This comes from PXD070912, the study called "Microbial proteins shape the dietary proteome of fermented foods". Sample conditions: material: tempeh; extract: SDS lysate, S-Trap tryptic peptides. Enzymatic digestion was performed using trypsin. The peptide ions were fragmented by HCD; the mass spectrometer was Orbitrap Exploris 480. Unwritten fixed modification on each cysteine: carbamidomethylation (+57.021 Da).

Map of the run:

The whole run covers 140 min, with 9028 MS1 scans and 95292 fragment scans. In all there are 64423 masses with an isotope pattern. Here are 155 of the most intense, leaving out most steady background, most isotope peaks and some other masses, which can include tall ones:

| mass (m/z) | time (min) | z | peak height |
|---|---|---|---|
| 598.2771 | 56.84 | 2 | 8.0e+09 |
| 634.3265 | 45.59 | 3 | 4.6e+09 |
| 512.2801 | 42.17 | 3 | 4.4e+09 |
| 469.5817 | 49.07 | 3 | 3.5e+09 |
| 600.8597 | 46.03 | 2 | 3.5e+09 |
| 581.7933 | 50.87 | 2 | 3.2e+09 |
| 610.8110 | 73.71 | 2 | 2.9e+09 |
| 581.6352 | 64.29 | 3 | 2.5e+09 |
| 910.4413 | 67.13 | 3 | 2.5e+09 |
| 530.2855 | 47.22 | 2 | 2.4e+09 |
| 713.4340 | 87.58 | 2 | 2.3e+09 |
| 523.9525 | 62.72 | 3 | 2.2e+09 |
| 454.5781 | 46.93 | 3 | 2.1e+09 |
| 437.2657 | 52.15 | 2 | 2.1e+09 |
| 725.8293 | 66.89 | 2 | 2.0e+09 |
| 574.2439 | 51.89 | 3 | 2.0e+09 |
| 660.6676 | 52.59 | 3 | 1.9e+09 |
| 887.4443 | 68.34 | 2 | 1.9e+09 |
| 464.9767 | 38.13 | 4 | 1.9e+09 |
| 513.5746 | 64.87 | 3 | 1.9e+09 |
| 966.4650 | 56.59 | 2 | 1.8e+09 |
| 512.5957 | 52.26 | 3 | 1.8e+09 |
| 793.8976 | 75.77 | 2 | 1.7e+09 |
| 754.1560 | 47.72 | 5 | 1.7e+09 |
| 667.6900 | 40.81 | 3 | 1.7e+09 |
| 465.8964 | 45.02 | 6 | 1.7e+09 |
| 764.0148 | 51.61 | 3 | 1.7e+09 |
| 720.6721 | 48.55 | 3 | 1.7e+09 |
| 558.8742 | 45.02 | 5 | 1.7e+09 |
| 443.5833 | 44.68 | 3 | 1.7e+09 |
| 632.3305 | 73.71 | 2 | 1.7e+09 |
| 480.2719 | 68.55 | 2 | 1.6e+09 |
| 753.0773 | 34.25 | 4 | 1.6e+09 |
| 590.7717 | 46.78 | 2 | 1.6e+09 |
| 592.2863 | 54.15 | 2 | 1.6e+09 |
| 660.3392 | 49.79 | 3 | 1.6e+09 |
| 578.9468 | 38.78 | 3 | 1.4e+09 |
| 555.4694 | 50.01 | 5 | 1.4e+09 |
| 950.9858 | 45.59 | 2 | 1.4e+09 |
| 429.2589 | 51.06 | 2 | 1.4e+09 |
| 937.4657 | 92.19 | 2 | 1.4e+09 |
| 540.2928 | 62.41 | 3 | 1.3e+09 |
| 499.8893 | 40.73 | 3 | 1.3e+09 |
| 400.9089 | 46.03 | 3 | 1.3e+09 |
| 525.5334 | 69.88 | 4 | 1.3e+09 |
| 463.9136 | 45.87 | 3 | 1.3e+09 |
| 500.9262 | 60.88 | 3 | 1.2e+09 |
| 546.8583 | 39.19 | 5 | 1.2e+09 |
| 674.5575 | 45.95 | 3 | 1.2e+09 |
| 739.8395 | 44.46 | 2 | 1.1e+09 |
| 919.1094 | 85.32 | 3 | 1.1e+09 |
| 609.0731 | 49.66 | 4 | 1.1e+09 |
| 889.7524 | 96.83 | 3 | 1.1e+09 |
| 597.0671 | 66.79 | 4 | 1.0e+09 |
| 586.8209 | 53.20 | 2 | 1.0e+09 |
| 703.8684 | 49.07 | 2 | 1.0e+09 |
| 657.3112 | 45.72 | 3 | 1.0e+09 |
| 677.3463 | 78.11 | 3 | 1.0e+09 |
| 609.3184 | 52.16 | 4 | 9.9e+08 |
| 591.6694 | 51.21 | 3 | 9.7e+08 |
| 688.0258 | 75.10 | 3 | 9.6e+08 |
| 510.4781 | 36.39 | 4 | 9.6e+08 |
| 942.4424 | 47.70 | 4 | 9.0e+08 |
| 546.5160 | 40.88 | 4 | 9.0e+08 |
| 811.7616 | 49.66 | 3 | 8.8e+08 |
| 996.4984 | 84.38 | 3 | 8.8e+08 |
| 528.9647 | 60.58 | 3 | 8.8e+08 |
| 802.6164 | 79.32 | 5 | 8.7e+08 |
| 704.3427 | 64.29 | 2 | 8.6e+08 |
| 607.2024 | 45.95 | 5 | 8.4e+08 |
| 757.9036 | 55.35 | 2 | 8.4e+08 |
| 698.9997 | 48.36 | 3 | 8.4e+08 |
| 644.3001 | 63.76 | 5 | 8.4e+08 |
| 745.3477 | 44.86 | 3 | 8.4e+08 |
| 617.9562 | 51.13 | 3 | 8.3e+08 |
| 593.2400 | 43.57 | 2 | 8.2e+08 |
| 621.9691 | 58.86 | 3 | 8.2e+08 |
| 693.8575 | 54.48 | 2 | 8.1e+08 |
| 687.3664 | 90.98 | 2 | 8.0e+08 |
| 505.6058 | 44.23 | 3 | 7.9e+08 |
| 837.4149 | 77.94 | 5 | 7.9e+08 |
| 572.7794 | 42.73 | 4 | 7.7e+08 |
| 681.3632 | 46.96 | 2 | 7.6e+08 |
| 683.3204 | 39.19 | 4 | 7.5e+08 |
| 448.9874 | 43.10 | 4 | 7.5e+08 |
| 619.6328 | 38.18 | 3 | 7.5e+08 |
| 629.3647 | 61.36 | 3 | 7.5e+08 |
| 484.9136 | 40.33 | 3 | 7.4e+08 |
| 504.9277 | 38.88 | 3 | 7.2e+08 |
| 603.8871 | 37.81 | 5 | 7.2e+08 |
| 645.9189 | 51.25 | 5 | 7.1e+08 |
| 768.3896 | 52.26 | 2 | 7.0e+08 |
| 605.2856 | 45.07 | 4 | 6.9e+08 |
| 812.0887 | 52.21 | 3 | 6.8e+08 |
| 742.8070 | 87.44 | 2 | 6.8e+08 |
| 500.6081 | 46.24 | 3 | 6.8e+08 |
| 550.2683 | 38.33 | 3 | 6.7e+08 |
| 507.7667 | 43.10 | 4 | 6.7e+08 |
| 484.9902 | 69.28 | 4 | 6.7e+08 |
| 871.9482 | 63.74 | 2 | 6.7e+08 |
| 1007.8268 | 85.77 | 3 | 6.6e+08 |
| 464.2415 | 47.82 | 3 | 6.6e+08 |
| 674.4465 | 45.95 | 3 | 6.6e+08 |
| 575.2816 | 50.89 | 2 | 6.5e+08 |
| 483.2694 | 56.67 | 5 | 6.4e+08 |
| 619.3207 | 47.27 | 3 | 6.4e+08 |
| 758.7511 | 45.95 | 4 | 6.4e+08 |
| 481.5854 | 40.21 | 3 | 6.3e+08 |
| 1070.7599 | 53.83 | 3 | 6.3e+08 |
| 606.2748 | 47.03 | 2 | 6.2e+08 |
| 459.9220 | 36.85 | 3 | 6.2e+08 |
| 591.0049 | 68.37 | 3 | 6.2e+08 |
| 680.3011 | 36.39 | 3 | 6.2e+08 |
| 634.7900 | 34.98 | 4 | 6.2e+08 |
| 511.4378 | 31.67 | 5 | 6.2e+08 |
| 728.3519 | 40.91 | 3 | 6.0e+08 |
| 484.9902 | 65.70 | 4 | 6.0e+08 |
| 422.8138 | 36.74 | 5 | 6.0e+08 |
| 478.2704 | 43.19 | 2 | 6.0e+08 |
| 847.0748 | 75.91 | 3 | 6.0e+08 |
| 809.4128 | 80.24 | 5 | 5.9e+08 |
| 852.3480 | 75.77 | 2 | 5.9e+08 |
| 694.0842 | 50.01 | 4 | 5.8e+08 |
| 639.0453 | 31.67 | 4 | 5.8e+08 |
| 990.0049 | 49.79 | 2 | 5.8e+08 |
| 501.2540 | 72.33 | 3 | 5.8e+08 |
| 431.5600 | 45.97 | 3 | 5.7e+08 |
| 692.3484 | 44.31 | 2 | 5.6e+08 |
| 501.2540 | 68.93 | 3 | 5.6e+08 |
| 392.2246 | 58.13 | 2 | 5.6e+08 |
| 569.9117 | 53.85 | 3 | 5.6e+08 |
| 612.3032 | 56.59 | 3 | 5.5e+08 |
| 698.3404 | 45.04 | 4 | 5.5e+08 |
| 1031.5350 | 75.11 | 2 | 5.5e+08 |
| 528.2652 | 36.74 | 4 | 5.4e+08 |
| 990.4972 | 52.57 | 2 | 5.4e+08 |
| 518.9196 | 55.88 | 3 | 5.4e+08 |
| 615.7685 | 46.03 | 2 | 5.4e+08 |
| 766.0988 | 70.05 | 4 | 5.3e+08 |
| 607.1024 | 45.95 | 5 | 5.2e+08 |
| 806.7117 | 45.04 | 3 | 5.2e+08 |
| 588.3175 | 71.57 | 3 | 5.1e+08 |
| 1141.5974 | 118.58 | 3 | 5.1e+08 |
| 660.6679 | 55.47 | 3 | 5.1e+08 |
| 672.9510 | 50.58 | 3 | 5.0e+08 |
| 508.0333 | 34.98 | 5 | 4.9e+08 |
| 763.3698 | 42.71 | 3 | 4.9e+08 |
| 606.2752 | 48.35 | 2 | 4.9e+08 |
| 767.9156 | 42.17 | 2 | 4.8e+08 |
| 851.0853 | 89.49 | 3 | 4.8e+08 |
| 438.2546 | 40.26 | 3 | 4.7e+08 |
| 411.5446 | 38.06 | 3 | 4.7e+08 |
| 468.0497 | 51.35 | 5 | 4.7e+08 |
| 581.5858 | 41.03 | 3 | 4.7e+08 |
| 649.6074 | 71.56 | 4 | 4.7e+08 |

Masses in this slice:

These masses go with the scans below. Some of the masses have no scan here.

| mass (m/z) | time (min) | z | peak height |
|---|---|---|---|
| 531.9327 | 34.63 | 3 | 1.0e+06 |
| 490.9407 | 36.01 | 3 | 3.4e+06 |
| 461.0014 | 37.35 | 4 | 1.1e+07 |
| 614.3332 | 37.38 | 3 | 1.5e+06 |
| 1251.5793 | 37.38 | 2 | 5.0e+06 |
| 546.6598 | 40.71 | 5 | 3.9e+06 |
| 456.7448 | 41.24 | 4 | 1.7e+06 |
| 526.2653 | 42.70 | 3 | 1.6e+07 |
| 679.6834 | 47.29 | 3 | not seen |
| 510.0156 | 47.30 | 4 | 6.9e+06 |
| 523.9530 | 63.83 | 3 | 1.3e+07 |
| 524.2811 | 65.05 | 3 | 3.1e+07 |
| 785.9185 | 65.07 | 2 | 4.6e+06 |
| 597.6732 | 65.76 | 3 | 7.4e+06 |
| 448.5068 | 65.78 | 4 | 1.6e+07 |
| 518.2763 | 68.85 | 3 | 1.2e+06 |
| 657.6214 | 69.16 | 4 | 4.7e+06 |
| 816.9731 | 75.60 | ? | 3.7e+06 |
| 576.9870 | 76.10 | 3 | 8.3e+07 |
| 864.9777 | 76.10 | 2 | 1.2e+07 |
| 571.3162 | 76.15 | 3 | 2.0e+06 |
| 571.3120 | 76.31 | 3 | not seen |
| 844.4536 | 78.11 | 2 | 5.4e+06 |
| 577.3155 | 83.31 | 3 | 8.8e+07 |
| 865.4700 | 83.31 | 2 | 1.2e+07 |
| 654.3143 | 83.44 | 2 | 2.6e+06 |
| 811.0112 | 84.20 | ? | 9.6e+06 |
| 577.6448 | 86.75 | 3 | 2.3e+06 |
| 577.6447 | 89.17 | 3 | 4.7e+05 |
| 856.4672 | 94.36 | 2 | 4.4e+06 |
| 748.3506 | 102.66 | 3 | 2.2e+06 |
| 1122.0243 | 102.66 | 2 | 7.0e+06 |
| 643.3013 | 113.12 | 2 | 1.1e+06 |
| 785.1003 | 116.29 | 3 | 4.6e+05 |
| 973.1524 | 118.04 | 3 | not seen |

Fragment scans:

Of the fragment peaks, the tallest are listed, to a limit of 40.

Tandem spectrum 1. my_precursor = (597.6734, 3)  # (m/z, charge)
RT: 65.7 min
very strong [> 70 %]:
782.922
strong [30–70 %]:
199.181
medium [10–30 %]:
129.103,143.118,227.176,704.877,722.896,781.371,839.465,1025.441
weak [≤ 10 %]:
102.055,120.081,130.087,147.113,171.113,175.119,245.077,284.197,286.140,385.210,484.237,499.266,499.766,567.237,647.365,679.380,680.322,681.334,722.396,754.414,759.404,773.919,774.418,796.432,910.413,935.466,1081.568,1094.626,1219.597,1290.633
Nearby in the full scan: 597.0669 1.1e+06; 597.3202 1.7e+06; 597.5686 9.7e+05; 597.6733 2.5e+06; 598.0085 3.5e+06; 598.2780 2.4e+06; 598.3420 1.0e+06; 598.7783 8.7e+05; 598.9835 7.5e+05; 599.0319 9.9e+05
Peak identities: {"147.113": "y1", "1081.568": "y9", "647.365": "y11^2", "704.877": "y12^2", "754.414": "y13^2", "782.922": "y14^2", "839.465": "y15^2", "227.176": "b2", "284.197": "b3", "129.103": "y1-H2O", "130.087": "y1-NH3", "773.919": "y14-H2O^2", "199.181": "a2", "143.118": "internal IG-CO", "171.113": "internal IG", "385.210": "internal IGVD", "102.055": "immonium E", "120.081": "immonium F", "774.418": "y14-H2O^2 isotope"}
Peptide candidates:
1. IIGVDLVSSRFEEAKK (90%)

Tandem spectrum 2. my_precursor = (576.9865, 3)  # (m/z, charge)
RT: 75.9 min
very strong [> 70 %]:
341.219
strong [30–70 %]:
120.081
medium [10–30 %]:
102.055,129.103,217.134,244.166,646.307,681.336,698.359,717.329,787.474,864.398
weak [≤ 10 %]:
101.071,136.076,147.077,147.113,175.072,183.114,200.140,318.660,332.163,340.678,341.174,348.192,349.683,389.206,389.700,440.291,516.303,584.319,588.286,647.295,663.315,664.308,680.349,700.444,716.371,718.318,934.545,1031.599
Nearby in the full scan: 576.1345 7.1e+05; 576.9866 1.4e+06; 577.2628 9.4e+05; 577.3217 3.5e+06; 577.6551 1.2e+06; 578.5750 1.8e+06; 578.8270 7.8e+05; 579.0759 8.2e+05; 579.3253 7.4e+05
Peak identities: {"147.113": "y1", "244.166": "y2", "341.219": "y3", "440.291": "y4", "700.444": "y6", "787.474": "y7", "934.545": "y8", "1031.599": "y9", "516.303": "y9^2", "584.319": "b5", "698.359": "b6", "349.683": "b6^2", "129.103": "y1-H2O", "680.349": "b6-H2O", "681.336": "b6-NH3", "340.678": "b6-H2O^2", "341.174": "b6-NH3^2", "389.206": "b7-H2O^2", "389.700": "b7-NH3^2", "101.071": "a1", "200.140": "a2", "332.163": "internal PFS", "348.192": "internal SFL", "120.081": "immonium F"}
Peptide candidates:
1. QVKNNNPFSFLVPPK (99%)

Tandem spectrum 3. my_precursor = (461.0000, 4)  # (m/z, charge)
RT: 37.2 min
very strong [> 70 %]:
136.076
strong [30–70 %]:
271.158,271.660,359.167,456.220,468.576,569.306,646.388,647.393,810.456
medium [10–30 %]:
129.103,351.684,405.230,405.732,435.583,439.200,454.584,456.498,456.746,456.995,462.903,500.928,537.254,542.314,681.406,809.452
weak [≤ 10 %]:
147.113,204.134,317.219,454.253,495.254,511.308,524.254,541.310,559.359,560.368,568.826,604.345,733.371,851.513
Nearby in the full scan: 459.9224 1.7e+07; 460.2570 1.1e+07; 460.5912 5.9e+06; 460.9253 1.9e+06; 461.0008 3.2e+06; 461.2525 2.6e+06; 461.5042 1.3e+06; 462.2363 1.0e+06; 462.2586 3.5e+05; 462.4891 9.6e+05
Peak identities: {"147.113": "y1", "681.406": "y6", "851.513": "y8", "511.308": "y10^2", "568.826": "y11^2", "604.345": "y12^2", "435.583": "y13^3", "537.254": "b4", "439.200": "b8^2", "524.254": "b10^2", "468.576": "b13^3", "500.928": "b14^3", "129.103": "y1-H2O", "456.498": "prec-H2O^4", "456.746": "prec-NH3^4", "456.995": "prec-NH3^4 isotope"}
Peptide candidates:
1. QDRHPADGIGISRPPPK (99%)
Probable second peptide in the scan: SRDPIYSNKLGK (3+, m/z 459.92): y2 204.134, y3 317.219, b3 359.167, b4 456.220, y5 559.359, b5 569.306, y6 646.388, y7 809.452

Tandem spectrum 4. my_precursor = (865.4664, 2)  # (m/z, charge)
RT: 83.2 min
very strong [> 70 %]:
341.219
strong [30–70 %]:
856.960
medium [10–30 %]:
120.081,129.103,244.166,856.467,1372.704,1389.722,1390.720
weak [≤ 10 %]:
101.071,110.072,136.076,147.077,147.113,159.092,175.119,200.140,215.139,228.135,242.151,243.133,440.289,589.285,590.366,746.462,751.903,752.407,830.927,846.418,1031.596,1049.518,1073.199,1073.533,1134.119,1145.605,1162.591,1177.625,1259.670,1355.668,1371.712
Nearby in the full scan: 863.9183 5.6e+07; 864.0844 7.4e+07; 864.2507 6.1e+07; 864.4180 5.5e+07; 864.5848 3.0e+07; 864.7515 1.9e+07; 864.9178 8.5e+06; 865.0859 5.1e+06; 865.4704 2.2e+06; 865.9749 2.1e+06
Peak identities: {"147.113": "y1", "244.166": "y2", "341.219": "y3", "440.289": "y4", "1031.596": "y9", "1259.670": "y11", "751.903": "y13^2", "228.135": "b2", "589.285": "b10^2", "1389.722": "b12", "129.103": "y1-H2O", "1371.712": "b12-H2O", "1372.704": "b12-NH3", "101.071": "a1", "200.140": "a2", "856.467": "prec-H2O^2", "856.960": "prec-NH3^2", "120.081": "immonium F", "752.407": "y13^2 isotope", "1390.720": "b12 isotope"}
Peptide candidates:
1. QVKN(deam)NNPFSFLVPPK (50%)
2. QVKNN(deam)NPFSFLVPPK (40%)
3. QVKNNN(deam)PFSFLVPPK (10%)
Localization is not certain.

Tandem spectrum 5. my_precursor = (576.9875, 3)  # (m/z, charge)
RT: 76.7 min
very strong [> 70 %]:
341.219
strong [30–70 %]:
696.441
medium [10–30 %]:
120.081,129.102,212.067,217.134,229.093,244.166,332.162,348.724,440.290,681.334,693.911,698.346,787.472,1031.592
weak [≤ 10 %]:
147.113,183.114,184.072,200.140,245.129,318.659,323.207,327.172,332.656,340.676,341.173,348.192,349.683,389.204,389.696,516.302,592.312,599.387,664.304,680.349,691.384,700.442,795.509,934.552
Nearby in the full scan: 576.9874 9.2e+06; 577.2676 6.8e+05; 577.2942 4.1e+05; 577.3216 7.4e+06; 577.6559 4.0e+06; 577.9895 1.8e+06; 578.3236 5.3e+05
The same precursor as scan 2. The peaks in common include that scan's y1, y2, y3, y4, y6, y7, y9 and y9^2.
Peak identities: {"147.113": "y1", "244.166": "y2", "341.219": "y3", "440.290": "y4", "700.442": "y6", "787.472": "y7", "1031.592": "y9", "516.302": "y9^2", "349.683": "b6^2", "129.102": "y1-H2O", "323.207": "y3-H2O", "680.349": "b6-H2O", "681.334": "b6-NH3", "340.676": "b6-H2O^2", "341.173": "b6-NH3^2", "389.204": "b7-H2O^2", "389.696": "b7-NH3^2", "200.140": "a2", "217.134": "internal PF-CO", "229.093": "internal NN", "245.129": "internal PF", "332.162": "internal PFS", "348.192": "internal SFL", "592.312": "internal PFSFL", "691.384": "internal PFSFLV", "120.081": "immonium F"}
Peptide candidates:
1. QVKNNNPFSFLVPPK (99%)

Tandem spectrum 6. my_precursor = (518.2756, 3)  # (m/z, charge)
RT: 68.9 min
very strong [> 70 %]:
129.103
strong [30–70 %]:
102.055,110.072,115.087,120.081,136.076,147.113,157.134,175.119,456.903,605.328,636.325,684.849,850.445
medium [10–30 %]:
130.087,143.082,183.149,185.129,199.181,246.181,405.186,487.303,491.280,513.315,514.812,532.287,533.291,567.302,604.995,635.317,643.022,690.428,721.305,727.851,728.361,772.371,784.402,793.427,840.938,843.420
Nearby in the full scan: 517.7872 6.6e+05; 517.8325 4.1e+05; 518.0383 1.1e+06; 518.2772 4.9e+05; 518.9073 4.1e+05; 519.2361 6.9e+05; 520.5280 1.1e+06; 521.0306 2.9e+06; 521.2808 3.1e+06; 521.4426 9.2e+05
Peak identities: {"175.119": "y1", "635.317": "y5", "772.371": "y6", "843.420": "y7", "636.325": "y11^2", "684.849": "y12^2", "456.903": "y12^3", "185.129": "b2", "157.134": "a2", "102.055": "immonium E", "110.072": "immonium H", "136.076": "immonium Y"}
Peptide candidates:
1. AIPSEVLAHSYN(-nh3)LR (35%)

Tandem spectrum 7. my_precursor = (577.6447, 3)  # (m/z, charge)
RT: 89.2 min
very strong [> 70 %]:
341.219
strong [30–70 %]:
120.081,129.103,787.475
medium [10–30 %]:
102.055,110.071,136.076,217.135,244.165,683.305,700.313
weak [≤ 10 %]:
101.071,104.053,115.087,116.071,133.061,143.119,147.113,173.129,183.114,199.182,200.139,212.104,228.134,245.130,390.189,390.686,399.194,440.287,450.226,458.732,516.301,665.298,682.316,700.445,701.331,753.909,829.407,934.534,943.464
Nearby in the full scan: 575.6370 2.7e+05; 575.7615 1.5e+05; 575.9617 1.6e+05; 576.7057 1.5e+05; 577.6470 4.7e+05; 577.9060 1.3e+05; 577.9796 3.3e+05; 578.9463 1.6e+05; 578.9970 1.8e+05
Peak identities: {"147.113": "y1", "244.165": "y2", "341.219": "y3", "440.287": "y4", "700.445": "y6", "787.475": "y7", "934.534": "y8", "516.301": "y9^2", "228.134": "b2", "399.194": "b7^2", "129.103": "y1-H2O", "682.316": "b6-H2O", "683.305": "b6-NH3", "390.189": "b7-H2O^2", "101.071": "a1", "200.139": "a2", "212.104": "internal NP", "217.135": "internal PF-CO", "245.130": "internal PF", "120.081": "immonium F"}
Peptide candidates:
1. QVKN(deam)N(deam)NPFSFLVPPK (40%)
2. QVKN(deam)NN(deam)PFSFLVPPK (25%)
3. QVKNN(deam)N(deam)PFSFLVPPK (25%)
Localization is not certain.

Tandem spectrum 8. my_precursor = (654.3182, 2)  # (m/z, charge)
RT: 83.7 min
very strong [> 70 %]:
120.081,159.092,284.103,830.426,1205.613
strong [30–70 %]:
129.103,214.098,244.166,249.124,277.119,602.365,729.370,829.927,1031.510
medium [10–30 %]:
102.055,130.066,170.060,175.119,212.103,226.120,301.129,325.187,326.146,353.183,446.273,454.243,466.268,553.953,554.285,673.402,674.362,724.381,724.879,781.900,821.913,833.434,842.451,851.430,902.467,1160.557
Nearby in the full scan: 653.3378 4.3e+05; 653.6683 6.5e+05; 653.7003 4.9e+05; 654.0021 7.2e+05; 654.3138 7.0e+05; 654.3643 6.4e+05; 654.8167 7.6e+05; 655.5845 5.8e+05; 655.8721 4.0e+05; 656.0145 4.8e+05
Peak identities: {"244.166": "y2", "674.362": "y6", "902.467": "y8", "1031.510": "y9", "1160.557": "y10", "277.119": "b2", "129.103": "y1-H2O", "249.124": "a2", "102.055": "immonium E", "120.081": "immonium F"}
Peptide candidates:
1. FEEDLDAMLPK (99%)

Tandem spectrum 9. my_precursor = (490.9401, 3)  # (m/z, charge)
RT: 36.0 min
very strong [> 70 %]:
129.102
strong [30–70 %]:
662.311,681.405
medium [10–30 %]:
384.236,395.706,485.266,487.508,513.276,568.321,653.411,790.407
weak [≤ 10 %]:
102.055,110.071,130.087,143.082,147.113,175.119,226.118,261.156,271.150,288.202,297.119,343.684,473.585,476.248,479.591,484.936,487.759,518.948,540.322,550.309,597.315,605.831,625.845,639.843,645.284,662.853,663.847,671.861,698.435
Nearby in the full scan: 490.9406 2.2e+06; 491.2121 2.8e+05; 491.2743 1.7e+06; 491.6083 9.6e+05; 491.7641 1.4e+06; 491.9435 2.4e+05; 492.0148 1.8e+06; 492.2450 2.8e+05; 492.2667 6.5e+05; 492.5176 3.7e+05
Peak identities: {"147.113": "y1", "261.156": "y2", "476.248": "y4", "662.311": "y6", "790.407": "y7", "395.706": "y7^2", "271.150": "b2", "384.236": "b3", "568.321": "b5", "681.405": "b6", "605.831": "b11^2", "662.853": "b12^2", "129.102": "y1-H2O", "130.087": "y1-NH3", "645.284": "y6-NH3", "550.309": "b5-H2O", "597.315": "b11-NH3^2", "540.322": "a5", "653.411": "a6", "484.936": "prec-H2O^3", "485.266": "prec-NH3^3", "102.055": "immonium E"}
Peptide candidates:
1. NRLPSLKGETNNK (99%)

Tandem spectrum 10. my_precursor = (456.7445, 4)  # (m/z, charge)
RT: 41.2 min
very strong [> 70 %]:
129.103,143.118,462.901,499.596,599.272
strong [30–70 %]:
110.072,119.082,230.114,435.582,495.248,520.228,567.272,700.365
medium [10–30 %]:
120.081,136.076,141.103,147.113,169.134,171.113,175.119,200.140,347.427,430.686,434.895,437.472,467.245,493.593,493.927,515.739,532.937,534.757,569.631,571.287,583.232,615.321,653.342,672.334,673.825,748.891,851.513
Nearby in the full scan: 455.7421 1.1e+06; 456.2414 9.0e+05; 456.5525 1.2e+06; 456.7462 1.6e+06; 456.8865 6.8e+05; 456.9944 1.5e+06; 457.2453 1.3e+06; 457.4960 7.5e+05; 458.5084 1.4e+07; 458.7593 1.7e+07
Relative to scan 3, this peptide measures about 17.02 Da lighter. Shared peaks include scan 3's y1, y8 and y13^3. Shifted by that mass, divided by the ion's charge: that scan's b4 to 520.228, b8^2 to 430.686, b10^2 to 515.739, b13^3 to 462.901, b14^3 to 495.248.
Peak identities: {"147.113": "y1", "171.113": "y3^2", "851.513": "y8", "435.582": "y13^3", "520.228": "b4", "230.114": "b6^3", "430.686": "b8^2", "515.739": "b10^2", "462.901": "b13^3", "495.248": "b14^3", "129.103": "y1-H2O", "599.272": "b5-H2O", "110.072": "immonium H"}
Peptide candidates:
1. (pyro)-QDRHPADGIGISRPPPK (99%)

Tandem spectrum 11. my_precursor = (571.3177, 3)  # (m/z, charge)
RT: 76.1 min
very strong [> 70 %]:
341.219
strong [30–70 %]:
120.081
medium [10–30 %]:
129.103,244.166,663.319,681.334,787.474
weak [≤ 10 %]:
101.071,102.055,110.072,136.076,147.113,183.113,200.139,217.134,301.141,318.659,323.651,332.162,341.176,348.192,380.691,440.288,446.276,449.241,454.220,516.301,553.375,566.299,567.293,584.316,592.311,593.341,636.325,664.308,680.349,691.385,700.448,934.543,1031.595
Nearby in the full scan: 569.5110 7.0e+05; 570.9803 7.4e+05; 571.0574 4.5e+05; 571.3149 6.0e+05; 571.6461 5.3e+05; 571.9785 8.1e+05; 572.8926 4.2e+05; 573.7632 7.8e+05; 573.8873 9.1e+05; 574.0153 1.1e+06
Relative to scan 2, the neutral mass is about 17.01 Da lighter. The peaks in common include that scan's y2, y3, y4, y6, y7, y8, y9 and y9^2.
Peak identities: {"147.113": "y1", "244.166": "y2", "341.219": "y3", "440.288": "y4", "553.375": "y5", "700.448": "y6", "787.474": "y7", "934.543": "y8", "1031.595": "y9", "516.301": "y9^2", "567.293": "b5", "681.334": "b6", "129.103": "y1-H2O", "663.319": "b6-H2O", "664.308": "b6-NH3", "332.162": "b6-H2O^2", "380.691": "b7-H2O^2", "183.113": "a2", "348.192": "internal SFL", "592.311": "internal PFSFL", "691.385": "internal PFSFLV", "101.071": "immonium Q", "120.081": "immonium F"}
Peptide candidates:
1. (pyro)-QVKNNNPFSFLVPPK (90%)

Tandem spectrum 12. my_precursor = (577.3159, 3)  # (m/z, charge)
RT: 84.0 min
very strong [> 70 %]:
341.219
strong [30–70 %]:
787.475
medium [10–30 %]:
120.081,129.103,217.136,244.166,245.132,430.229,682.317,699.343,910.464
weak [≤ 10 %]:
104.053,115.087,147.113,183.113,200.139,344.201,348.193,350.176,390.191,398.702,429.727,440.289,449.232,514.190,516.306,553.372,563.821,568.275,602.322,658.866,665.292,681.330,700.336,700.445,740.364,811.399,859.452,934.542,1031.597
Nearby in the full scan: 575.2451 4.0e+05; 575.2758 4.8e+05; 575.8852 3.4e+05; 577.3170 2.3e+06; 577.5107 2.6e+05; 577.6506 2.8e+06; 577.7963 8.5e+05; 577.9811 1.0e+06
Peak identities: {"147.113": "y1", "244.166": "y2", "341.219": "y3", "440.289": "y4", "553.372": "y5", "700.445": "y6", "787.475": "y7", "934.542": "y8", "1031.597": "y9", "516.306": "y9^2", "699.343": "b6", "350.176": "b6^2", "398.702": "b7^2", "129.103": "y1-H2O", "568.275": "b5-NH3", "681.330": "b6-H2O", "682.317": "b6-NH3", "390.191": "b7-NH3^2", "200.139": "a2", "348.193": "internal SFL", "120.081": "immonium F"}
Peptide candidates:
1. QVKN(deam)NNPFSFLVPPK (40%)
2. QVKNN(deam)NPFSFLVPPK (30%)
3. Q(deam)VKNNNPFSFLVPPK (20%)
Localization is not certain.

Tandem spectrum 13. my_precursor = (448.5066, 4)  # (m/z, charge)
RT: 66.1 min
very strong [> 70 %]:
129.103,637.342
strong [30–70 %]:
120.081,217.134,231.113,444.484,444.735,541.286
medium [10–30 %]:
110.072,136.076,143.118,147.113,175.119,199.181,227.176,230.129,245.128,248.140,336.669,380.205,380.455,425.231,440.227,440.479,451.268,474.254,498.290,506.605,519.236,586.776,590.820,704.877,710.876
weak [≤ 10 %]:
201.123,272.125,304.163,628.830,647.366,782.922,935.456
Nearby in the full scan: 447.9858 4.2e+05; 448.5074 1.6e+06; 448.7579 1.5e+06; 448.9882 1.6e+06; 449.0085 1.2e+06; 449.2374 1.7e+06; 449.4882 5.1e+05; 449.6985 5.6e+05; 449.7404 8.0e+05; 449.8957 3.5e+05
The same neutral mass as scan 1, at another charge and at about the same time. The peaks in common include that scan's b2, y1, y11^2, y12^2 and y14^2.
Peak identities: {"147.113": "y1", "541.286": "y9^2", "590.820": "y10^2", "647.366": "y11^2", "704.877": "y12^2", "782.922": "y14^2", "227.176": "b2", "498.290": "b5", "129.103": "y1-H2O", "199.181": "a2", "272.125": "internal GVD", "120.081": "immonium F"}
Peptide candidates:
1. IIGVDLVSSRFEEAKK (90%)

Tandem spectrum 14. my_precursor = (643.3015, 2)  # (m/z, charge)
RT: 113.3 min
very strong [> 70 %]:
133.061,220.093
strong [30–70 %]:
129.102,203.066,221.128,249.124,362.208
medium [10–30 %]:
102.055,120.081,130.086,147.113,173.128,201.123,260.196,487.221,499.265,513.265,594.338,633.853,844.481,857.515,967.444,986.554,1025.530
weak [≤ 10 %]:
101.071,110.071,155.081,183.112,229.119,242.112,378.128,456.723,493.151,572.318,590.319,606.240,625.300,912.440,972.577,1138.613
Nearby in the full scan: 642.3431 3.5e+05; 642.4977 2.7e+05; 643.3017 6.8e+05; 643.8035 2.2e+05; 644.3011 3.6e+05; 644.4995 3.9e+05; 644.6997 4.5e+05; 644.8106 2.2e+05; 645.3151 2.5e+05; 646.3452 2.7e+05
Peak identities: {"133.061": "y1", "220.093": "y2", "249.124": "b2", "362.208": "b3", "590.319": "b5", "967.444": "b8", "203.066": "y2-NH3", "221.128": "a2", "201.123": "internal LD-CO", "229.119": "internal LD", "378.128": "internal DFD", "120.081": "immonium F"}
Peptide candidates:
1. TFILDFDDVSN (99%)

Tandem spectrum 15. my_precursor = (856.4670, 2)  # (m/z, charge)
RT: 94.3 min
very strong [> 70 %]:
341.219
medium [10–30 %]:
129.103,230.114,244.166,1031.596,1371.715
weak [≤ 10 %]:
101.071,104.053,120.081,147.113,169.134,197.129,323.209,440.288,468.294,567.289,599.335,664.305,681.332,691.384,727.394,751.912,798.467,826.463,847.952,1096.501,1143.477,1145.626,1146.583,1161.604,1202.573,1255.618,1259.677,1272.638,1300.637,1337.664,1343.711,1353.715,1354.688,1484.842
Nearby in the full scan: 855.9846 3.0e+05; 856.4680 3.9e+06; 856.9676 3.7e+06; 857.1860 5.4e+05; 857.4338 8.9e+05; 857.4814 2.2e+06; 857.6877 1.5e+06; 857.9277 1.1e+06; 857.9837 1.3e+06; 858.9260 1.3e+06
The same neutral mass as scan 11, in a different charge state, but 18 min later. Recurring here: scan 11's b5, b6, y1, y2, y3, y4 and y9.
Peak identities: {"147.113": "y1", "244.166": "y2", "341.219": "y3", "440.288": "y4", "1031.596": "y9", "1259.677": "y11", "567.289": "b5", "681.332": "b6", "1272.638": "b11", "1371.715": "b12", "129.103": "y1-H2O", "323.209": "y3-H2O", "664.305": "b6-NH3", "1255.618": "b11-NH3", "1354.688": "b12-NH3", "1343.711": "a12", "847.952": "prec-NH3^2", "169.134": "internal VP-CO", "197.129": "internal VP", "691.384": "internal PFSFLV", "101.071": "immonium Q", "120.081": "immonium F"}
Peptide candidates:
1. (pyro)-QVKNNNPFSFLVPPK (99%)
Probable second peptide in the scan: RTPLMQVPVLVDLNGNHLWVNCEQQYSSK (4+, m/z 857.18): b4 468.294, b5 599.335, b6 727.394, b7 826.463, y9 1143.477

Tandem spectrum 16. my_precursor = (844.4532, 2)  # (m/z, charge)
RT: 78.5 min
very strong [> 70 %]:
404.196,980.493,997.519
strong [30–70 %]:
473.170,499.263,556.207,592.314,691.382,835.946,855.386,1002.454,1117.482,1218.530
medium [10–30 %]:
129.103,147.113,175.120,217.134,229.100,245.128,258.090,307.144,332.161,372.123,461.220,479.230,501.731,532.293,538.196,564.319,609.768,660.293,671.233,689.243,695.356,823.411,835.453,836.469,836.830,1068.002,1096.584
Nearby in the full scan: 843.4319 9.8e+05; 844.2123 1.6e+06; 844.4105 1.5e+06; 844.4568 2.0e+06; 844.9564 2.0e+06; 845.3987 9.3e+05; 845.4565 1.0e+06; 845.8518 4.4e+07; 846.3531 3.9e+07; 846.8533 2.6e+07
Peak identities: {"175.120": "y1", "997.519": "y8", "499.263": "y8^2", "1096.584": "y9", "245.128": "b2", "332.161": "b3", "479.230": "b4", "592.314": "b5", "691.382": "b6", "980.493": "y8-NH3", "461.220": "b4-H2O", "217.134": "a2", "564.319": "a5", "835.453": "prec-H2O^2"}
Peptide candidates:
1. PFSFLVPPQESQRR (90%)

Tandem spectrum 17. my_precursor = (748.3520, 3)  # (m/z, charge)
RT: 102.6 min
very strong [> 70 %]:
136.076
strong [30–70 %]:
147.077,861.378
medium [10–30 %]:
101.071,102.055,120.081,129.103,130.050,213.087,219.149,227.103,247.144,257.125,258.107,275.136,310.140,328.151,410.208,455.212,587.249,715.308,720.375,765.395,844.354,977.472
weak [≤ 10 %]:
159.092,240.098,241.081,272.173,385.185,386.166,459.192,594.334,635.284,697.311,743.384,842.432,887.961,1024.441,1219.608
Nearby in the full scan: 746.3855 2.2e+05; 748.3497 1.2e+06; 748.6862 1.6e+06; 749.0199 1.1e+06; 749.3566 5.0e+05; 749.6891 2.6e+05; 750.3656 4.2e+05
Peak identities: {"147.077": "y1", "275.136": "y2", "635.284": "y5", "861.378": "y7", "1024.441": "y8", "247.144": "b2", "410.208": "b3", "594.334": "b5", "765.395": "b7", "977.472": "b9", "1219.608": "b11", "130.050": "y1-NH3", "257.125": "y2-H2O", "258.107": "y2-NH3", "385.185": "y3-H2O", "386.166": "y3-NH3", "844.354": "y7-NH3", "219.149": "a2", "213.087": "internal PD", "227.103": "internal PE", "310.140": "internal PET-H2O", "328.151": "internal PET", "455.212": "internal PDIE", "459.192": "internal PETM", "587.249": "internal PETMQ", "715.308": "internal PETMQQ", "101.071": "immonium Q", "102.055": "immonium E", "120.081": "immonium F", "136.076": "immonium Y"}
Peptide candidates:
1. VFYLAGNPDIEYPETMQQQ (99%)

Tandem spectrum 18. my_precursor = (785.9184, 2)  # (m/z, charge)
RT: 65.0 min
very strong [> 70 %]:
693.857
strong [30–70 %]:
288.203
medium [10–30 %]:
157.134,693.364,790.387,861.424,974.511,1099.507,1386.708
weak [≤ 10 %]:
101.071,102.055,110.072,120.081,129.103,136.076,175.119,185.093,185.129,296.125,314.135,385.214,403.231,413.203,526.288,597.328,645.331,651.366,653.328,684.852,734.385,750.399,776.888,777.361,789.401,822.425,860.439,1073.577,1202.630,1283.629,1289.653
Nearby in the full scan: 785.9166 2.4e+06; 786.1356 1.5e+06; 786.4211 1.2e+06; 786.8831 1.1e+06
Peak identities: {"175.119": "y1", "288.203": "y2", "403.231": "y3", "653.328": "y5", "790.387": "y6", "861.424": "y7", "974.511": "y8", "1073.577": "y9", "1202.630": "y10", "1289.653": "y11", "645.331": "y11^2", "1386.708": "y12", "693.857": "y12^2", "750.399": "y13^2", "185.129": "b2", "597.328": "b6", "1283.629": "b12", "684.852": "y12-H2O^2", "157.134": "a2", "185.093": "internal PS", "296.125": "internal PSE-H2O", "314.135": "internal PSE", "413.203": "internal PSEV", "526.288": "internal PSEVL", "102.055": "immonium E", "110.072": "immonium H", "136.076": "immonium Y"}
Peptide candidates:
1. AIPSEVLAHSYN(deam)LR (99%)

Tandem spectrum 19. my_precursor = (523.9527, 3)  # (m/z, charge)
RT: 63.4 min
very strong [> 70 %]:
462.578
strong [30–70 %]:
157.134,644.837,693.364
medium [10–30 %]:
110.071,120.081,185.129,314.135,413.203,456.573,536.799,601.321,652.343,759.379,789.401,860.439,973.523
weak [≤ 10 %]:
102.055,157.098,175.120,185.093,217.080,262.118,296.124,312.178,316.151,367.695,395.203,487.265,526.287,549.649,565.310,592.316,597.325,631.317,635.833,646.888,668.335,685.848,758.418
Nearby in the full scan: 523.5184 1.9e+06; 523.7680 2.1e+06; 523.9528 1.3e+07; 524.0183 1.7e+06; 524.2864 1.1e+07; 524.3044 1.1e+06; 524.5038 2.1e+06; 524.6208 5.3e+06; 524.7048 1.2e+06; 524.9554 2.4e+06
Compared with scan 18, the neutral mass is about 0.99 Da lighter. Shared peaks include that scan's b2, b6 and y1. Moved by the same mass, divided by the ion's charge: that scan's y5 to 652.343, y6 to 789.401, y7 to 860.439, y8 to 973.523, y11^2 to 644.837.
Peak identities: {"175.120": "y1", "565.310": "y4", "652.343": "y5", "789.401": "y6", "395.203": "y6^2", "860.439": "y7", "973.523": "y8", "487.265": "y8^2", "536.799": "y9^2", "601.321": "y10^2", "644.837": "y11^2", "693.364": "y12^2", "462.578": "y12^3", "185.129": "b2", "597.325": "b6", "592.316": "y10-H2O^2", "635.833": "y11-H2O^2", "157.134": "a2", "157.098": "internal PS-CO", "185.093": "internal PS", "296.124": "internal PSE-H2O", "314.135": "internal PSE", "316.151": "internal SEV", "413.203": "internal PSEV", "526.287": "internal PSEVL", "102.055": "immonium E", "110.071": "immonium H"}
Peptide candidates:
1. AIPSEVLAHSYNLR (99%)

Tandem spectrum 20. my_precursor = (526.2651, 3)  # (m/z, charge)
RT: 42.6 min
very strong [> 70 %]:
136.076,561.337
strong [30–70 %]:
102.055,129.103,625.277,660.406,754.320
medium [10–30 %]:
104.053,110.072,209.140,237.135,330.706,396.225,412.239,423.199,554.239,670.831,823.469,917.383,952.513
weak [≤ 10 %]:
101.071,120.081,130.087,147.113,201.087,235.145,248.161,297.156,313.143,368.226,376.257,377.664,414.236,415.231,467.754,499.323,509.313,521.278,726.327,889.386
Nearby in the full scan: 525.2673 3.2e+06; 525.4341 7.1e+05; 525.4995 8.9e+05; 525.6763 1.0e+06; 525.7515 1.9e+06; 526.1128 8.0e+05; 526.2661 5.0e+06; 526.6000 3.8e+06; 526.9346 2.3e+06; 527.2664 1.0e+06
Peak identities: {"147.113": "y1", "248.161": "y2", "376.257": "y3", "561.337": "y5", "660.406": "y6", "330.706": "y6^2", "823.469": "y7", "412.239": "y7^2", "952.513": "y8", "670.831": "y12^2", "237.135": "b2", "423.199": "b4", "554.239": "b5", "625.277": "b6", "313.143": "b6^2", "754.320": "b7", "377.664": "b7^2", "917.383": "b8", "129.103": "y1-H2O", "130.087": "y1-NH3", "467.754": "y8-H2O^2", "209.140": "a2", "726.327": "a7", "889.386": "a8", "201.087": "internal AE", "415.231": "internal GQKT", "101.071": "immonium Q", "102.055": "immonium E", "104.053": "immonium M", "110.072": "immonium H", "136.076": "immonium Y"}
Peptide candidates:
1. HVADMAEYVGQKTK (99%)

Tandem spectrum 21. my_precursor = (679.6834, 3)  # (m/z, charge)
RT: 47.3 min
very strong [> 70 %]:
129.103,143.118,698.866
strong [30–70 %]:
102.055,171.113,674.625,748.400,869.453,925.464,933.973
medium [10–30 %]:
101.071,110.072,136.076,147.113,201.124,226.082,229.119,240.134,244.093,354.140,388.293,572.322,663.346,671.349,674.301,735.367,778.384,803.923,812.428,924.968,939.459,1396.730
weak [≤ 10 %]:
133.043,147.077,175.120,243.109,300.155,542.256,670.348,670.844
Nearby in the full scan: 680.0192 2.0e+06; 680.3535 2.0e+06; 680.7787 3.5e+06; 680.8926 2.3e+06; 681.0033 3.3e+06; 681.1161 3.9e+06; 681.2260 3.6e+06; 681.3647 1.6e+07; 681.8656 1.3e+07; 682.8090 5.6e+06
Peak identities: {"147.113": "y1", "388.293": "y3", "663.346": "y10^2", "1396.730": "y11", "698.866": "y11^2", "748.400": "y12^2", "812.428": "y13^2", "869.453": "y14^2", "933.973": "y15^2", "171.113": "b2", "300.155": "b3", "542.256": "b5", "129.103": "y1-H2O", "803.923": "y13-NH3^2", "924.968": "y15-H2O^2", "925.464": "y15-NH3^2", "143.118": "a2", "201.124": "internal VE-CO", "226.082": "internal EN-H2O", "229.119": "internal VE", "243.109": "internal NQ", "244.093": "internal EN", "101.071": "immonium Q", "102.055": "immonium E", "136.076": "immonium Y"}
Peptide candidates:
1. AVENQVAENYYRPDLKK (99%)

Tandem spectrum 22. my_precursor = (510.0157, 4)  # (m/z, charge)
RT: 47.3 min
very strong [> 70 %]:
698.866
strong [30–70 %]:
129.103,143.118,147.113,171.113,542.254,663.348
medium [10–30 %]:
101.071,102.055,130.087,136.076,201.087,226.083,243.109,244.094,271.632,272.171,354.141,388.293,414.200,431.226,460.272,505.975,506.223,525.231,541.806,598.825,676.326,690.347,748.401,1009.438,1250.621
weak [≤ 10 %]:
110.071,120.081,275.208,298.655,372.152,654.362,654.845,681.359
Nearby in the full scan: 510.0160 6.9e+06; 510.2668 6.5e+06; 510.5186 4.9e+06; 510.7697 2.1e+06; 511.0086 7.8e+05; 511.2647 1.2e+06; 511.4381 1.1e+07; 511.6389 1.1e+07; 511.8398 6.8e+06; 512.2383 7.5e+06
Same neutral mass as scan 21, in a different charge state and at about the same time. Shared peaks include that scan's b2, b5, y1, y3, y10^2, y11^2 and y12^2.
Peak identities: {"147.113": "y1", "275.208": "y2", "388.293": "y3", "460.272": "y7^2", "541.806": "y8^2", "598.825": "y9^2", "663.348": "y10^2", "698.866": "y11^2", "748.401": "y12^2", "171.113": "b2", "414.200": "b4", "542.254": "b5", "129.103": "y1-H2O", "130.087": "y1-NH3", "690.347": "y11-NH3^2", "525.231": "b5-NH3", "143.118": "a2", "201.087": "internal AE", "226.083": "internal EN-H2O", "243.109": "internal NQ", "244.094": "internal EN", "354.141": "internal ENQ-H2O", "372.152": "internal ENQ", "101.071": "immonium Q", "102.055": "immonium E", "136.076": "immonium Y"}
Peptide candidates:
1. AVENQVAENYYRPDLKK (99%)

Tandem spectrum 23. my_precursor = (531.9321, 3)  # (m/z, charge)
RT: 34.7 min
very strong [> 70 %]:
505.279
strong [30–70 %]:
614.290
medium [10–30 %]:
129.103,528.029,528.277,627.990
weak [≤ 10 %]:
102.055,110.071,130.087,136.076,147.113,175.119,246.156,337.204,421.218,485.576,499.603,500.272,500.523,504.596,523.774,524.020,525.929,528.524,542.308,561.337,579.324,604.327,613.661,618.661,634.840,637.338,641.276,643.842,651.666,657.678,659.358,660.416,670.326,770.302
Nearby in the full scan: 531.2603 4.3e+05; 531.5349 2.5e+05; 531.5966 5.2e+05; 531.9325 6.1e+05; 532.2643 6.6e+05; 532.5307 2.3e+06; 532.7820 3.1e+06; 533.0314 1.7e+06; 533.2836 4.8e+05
Peak identities: {"147.113": "y1", "561.337": "y5", "660.416": "y6", "641.276": "b6", "770.302": "b7", "129.103": "y1-H2O", "130.087": "y1-NH3", "670.326": "y12-NH3^2", "525.929": "prec-NH3^3", "102.055": "immonium E", "110.071": "immonium H", "136.076": "immonium Y"}
Peptide candidates:
1. HVADM(ox)AEYVGQKTK as its M+1 isotope (70%)

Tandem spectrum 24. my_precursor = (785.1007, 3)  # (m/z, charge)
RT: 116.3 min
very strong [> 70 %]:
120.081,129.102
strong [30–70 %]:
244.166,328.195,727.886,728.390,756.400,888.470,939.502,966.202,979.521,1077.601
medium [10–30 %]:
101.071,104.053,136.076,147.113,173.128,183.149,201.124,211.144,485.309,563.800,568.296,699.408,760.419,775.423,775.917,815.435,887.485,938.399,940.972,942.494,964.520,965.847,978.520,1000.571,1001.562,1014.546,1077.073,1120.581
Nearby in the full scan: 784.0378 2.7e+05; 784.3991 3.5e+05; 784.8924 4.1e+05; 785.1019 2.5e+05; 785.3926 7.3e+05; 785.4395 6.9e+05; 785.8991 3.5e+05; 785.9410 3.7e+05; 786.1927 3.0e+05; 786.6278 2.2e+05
Peak identities: {"147.113": "y1", "485.309": "y4", "699.408": "y6", "1014.546": "y9", "563.800": "b11^2", "129.102": "y1-H2O", "101.071": "immonium Q"}
Peptide candidates:
1. LADKCPSAVLAVLDSLVDPLQK as its M+1 isotope (60%)

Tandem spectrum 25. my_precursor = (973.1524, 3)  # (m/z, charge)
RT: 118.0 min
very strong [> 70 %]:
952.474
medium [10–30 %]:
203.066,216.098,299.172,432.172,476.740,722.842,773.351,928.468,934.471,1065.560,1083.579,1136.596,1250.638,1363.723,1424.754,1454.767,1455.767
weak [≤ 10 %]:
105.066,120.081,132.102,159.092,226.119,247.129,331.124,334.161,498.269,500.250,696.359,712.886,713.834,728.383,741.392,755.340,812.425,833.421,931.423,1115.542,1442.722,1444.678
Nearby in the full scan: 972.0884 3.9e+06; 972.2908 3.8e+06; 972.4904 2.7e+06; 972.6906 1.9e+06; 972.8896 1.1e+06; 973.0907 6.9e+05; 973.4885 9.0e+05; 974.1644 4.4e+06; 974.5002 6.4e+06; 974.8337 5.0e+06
Peak identities: {"132.102": "y1", "247.129": "y2", "334.161": "y3", "500.250": "b4", "928.468": "b8", "1442.722": "b12", "159.092": "immonium W"}
Peptide candidates:
1. EAWLIDSIEKQEPQPLESYDLVSDL (90%)

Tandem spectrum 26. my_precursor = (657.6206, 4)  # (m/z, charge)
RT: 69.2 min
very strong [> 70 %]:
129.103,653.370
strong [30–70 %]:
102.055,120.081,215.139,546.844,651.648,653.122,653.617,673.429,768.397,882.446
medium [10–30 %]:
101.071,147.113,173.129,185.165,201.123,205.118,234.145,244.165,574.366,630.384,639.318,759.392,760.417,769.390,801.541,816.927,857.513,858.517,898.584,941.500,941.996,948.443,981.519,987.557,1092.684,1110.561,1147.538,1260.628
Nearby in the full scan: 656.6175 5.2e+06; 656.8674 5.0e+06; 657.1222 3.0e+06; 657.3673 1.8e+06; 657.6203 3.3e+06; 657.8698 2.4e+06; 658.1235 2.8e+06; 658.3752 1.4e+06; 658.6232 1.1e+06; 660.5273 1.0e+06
Peak identities: {"147.113": "y1", "234.145": "y2", "574.366": "y5", "673.429": "y6", "898.584": "y8", "1092.684": "y10", "546.844": "y10^2", "948.443": "b8", "1147.538": "b10", "1260.628": "b11", "768.397": "b13^2", "816.927": "b14^2", "129.103": "y1-H2O", "759.392": "b13-H2O^2", "102.055": "a1", "215.139": "a2", "653.122": "prec-H2O^4", "653.370": "prec-NH3^4", "101.071": "immonium Q", "120.081": "immonium F", "653.617": "prec-NH3^4 isotope"}
Peptide candidates:
1. EIFRTDGEQALKFPPPKVIQVSK (90%)

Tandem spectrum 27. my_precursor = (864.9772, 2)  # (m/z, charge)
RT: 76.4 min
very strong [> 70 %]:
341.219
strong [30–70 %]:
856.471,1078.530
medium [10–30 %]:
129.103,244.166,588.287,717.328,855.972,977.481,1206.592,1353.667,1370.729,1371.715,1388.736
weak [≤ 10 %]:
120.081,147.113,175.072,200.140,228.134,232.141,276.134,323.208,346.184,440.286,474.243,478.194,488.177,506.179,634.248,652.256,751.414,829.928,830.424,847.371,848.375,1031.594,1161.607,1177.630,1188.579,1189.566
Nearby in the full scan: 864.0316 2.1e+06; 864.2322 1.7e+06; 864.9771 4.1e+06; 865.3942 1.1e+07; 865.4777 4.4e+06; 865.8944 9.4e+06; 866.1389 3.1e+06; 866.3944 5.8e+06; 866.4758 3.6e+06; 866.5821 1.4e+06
The same neutral mass as scan 5, in a different charge state and at about the same time. Shared peaks include that scan's y1, y2, y3, y4 and y9.
Peak identities: {"147.113": "y1", "244.166": "y2", "341.219": "y3", "440.286": "y4", "1031.594": "y9", "751.414": "y13^2", "228.134": "b2", "1388.736": "b12", "129.103": "y1-H2O", "323.208": "y3-H2O", "1370.729": "b12-H2O", "1371.715": "b12-NH3", "200.140": "a2", "855.972": "prec-H2O^2", "856.471": "prec-NH3^2", "120.081": "immonium F"}
Peptide candidates:
1. QVKNNNPFSFLVPPK (90%)

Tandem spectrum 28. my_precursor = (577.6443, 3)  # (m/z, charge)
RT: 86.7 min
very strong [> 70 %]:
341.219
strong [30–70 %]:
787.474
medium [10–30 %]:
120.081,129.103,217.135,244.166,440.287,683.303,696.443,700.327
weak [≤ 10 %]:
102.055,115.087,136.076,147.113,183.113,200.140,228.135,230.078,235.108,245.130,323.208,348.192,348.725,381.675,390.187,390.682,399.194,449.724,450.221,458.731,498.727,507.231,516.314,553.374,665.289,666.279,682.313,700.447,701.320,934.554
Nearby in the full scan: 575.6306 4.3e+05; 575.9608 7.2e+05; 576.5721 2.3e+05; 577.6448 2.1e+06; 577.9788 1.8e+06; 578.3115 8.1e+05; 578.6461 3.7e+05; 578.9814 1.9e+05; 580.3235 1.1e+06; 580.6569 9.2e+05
Peak identities: {"147.113": "y1", "244.166": "y2", "341.219": "y3", "440.287": "y4", "553.374": "y5", "700.447": "y6", "787.474": "y7", "228.135": "b2", "700.327": "b6", "399.194": "b7^2", "129.103": "y1-H2O", "323.208": "y3-H2O", "682.313": "b6-H2O", "683.303": "b6-NH3", "390.187": "b7-H2O^2", "390.682": "b7-NH3^2", "200.140": "a2", "217.135": "internal PF-CO", "230.078": "internal N(deam)N", "235.108": "internal FS", "245.130": "internal PF", "348.192": "internal SFL", "120.081": "immonium F"}
Peptide candidates:
1. QVKN(deam)N(deam)NPFSFLVPPK (30%)
2. QVKNN(deam)N(deam)PFSFLVPPK (30%)
3. QVKN(deam)NN(deam)PFSFLVPPK (30%)
Localization is not certain.

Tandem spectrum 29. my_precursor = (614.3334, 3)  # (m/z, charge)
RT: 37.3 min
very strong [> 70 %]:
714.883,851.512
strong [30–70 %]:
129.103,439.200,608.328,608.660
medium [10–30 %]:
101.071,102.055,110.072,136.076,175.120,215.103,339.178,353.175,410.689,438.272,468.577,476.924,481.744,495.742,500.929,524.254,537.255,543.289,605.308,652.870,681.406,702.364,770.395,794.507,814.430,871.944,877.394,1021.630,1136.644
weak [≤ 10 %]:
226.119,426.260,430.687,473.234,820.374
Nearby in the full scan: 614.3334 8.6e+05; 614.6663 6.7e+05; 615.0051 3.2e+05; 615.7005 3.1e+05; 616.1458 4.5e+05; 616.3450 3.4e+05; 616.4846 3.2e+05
The same neutral mass as scan 3, in a different charge state and at about the same time. The peaks in common include scan 3's b4, b8^2, b10^2, y6 and y8.
Peak identities: {"438.272": "y4", "681.406": "y6", "851.512": "y8", "426.260": "y8^2", "1136.644": "y11", "652.870": "y13^2", "537.255": "b4", "353.175": "b6^2", "820.374": "b7", "410.689": "b7^2", "877.394": "b8", "439.200": "b8^2", "495.742": "b9^2", "524.254": "b10^2", "702.364": "b13^2", "129.103": "y1-H2O", "430.687": "b8-NH3^2", "101.071": "a1", "608.328": "prec-H2O^3", "608.660": "prec-NH3^3", "110.072": "immonium H"}
Peptide candidates:
1. QDRHPADGIGISRPPPK (99%)

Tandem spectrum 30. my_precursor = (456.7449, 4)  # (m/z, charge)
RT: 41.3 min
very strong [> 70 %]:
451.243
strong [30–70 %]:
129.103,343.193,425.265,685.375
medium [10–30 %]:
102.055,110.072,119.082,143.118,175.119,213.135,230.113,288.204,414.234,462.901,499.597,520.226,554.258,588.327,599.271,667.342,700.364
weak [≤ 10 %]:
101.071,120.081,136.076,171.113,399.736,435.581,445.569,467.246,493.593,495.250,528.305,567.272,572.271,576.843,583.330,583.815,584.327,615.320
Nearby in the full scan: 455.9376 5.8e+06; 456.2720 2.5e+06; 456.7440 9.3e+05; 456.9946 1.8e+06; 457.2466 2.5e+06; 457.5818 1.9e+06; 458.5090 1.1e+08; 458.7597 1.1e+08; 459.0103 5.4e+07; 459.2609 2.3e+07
The same precursor as scan 10 and at about the same time. Shared peaks include scan 10's b4, b6^3, b13^3, b14^3, y3^2 and y13^3.
Peak identities: {"171.113": "y3^2", "435.581": "y13^3", "520.226": "b4", "230.113": "b6^3", "572.271": "b11^2", "462.901": "b13^3", "495.250": "b14^3", "129.103": "y1-H2O", "599.271": "b5-H2O", "101.071": "immonium Q", "110.072": "immonium H"}
Peptide candidates:
1. (pyro)-QDRHPADGIGISRPPPK (90%)

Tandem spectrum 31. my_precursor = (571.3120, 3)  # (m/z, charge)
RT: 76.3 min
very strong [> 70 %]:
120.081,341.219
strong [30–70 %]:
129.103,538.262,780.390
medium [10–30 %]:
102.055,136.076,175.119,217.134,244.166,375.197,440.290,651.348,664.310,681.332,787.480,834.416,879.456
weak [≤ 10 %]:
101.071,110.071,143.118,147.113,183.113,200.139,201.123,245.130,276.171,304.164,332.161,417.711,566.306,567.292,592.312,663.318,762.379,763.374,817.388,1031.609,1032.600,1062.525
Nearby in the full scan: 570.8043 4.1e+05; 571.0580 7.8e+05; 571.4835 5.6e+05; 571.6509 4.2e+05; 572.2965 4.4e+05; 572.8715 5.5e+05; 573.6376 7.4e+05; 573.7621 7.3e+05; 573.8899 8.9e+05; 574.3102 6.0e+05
Same neutral mass as scan 15, at another charge, but 18 min earlier. Recurring here: scan 15's b5, b6, y1, y2, y3, y4 and y9.
Peak identities: {"147.113": "y1", "244.166": "y2", "341.219": "y3", "440.290": "y4", "787.480": "y7", "1031.609": "y9", "567.292": "b5", "681.332": "b6", "129.103": "y1-H2O", "663.318": "b6-H2O", "664.310": "b6-NH3", "332.161": "b6-H2O^2", "183.113": "a2", "217.134": "internal PF-CO", "245.130": "internal PF", "592.312": "internal PFSFL", "101.071": "immonium Q", "120.081": "immonium F"}
Peptide candidates:
1. (pyro)-QVKNNNPFSFLVPPK (99%)

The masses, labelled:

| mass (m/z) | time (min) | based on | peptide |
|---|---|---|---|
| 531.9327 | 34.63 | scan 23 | HVADM(ox)AEYVGQKTK as its M+1 isotope (uncertain) |
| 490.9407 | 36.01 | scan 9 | NRLPSLKGETNNK |
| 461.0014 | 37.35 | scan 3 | QDRHPADGIGISRPPPK |
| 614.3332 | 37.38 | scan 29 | QDRHPADGIGISRPPPK |
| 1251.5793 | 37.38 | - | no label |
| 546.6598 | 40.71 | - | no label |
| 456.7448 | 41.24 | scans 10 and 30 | (pyro)-QDRHPADGIGISRPPPK |
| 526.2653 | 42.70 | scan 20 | HVADMAEYVGQKTK |
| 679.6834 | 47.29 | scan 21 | AVENQVAENYYRPDLKK |
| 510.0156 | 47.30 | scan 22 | AVENQVAENYYRPDLKK |
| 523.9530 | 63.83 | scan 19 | AIPSEVLAHSYNLR |
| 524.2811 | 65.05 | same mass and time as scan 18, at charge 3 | AIPSEVLAHSYN(deam)LR |
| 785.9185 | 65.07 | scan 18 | AIPSEVLAHSYN(deam)LR |
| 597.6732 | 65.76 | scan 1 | IIGVDLVSSRFEEAKK |
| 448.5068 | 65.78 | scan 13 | IIGVDLVSSRFEEAKK |
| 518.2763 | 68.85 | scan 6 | AIPSEVLAHSYN(-nh3)LR (only a guess) |
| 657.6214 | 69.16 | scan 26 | EIFRTDGEQALKFPPPKVIQVSK |
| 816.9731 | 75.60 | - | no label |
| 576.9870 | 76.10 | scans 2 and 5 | QVKNNNPFSFLVPPK |
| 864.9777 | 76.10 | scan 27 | QVKNNNPFSFLVPPK |
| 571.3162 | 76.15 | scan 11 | (pyro)-QVKNNNPFSFLVPPK |
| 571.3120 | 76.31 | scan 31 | (pyro)-QVKNNNPFSFLVPPK |
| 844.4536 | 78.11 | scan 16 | PFSFLVPPQESQRR |
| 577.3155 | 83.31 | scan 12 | QVKN(deam)NNPFSFLVPPK (site uncertain) |
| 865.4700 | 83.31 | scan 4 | QVKN(deam)NNPFSFLVPPK (site uncertain) |
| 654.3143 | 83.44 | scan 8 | FEEDLDAMLPK |
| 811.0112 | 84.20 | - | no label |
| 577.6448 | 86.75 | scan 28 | QVKN(deam)N(deam)NPFSFLVPPK (site uncertain) |
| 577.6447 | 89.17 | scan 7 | QVKN(deam)N(deam)NPFSFLVPPK (site uncertain) |
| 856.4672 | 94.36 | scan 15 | (pyro)-QVKNNNPFSFLVPPK |
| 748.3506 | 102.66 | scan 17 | VFYLAGNPDIEYPETMQQQ |
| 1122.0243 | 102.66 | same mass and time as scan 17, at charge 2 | VFYLAGNPDIEYPETMQQQ |
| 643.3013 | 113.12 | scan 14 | TFILDFDDVSN |
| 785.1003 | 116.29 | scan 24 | LADKCPSAVLAVLDSLVDPLQK as its M+1 isotope (uncertain) |
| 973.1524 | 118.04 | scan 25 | EAWLIDSIEKQEPQPLESYDLVSDL |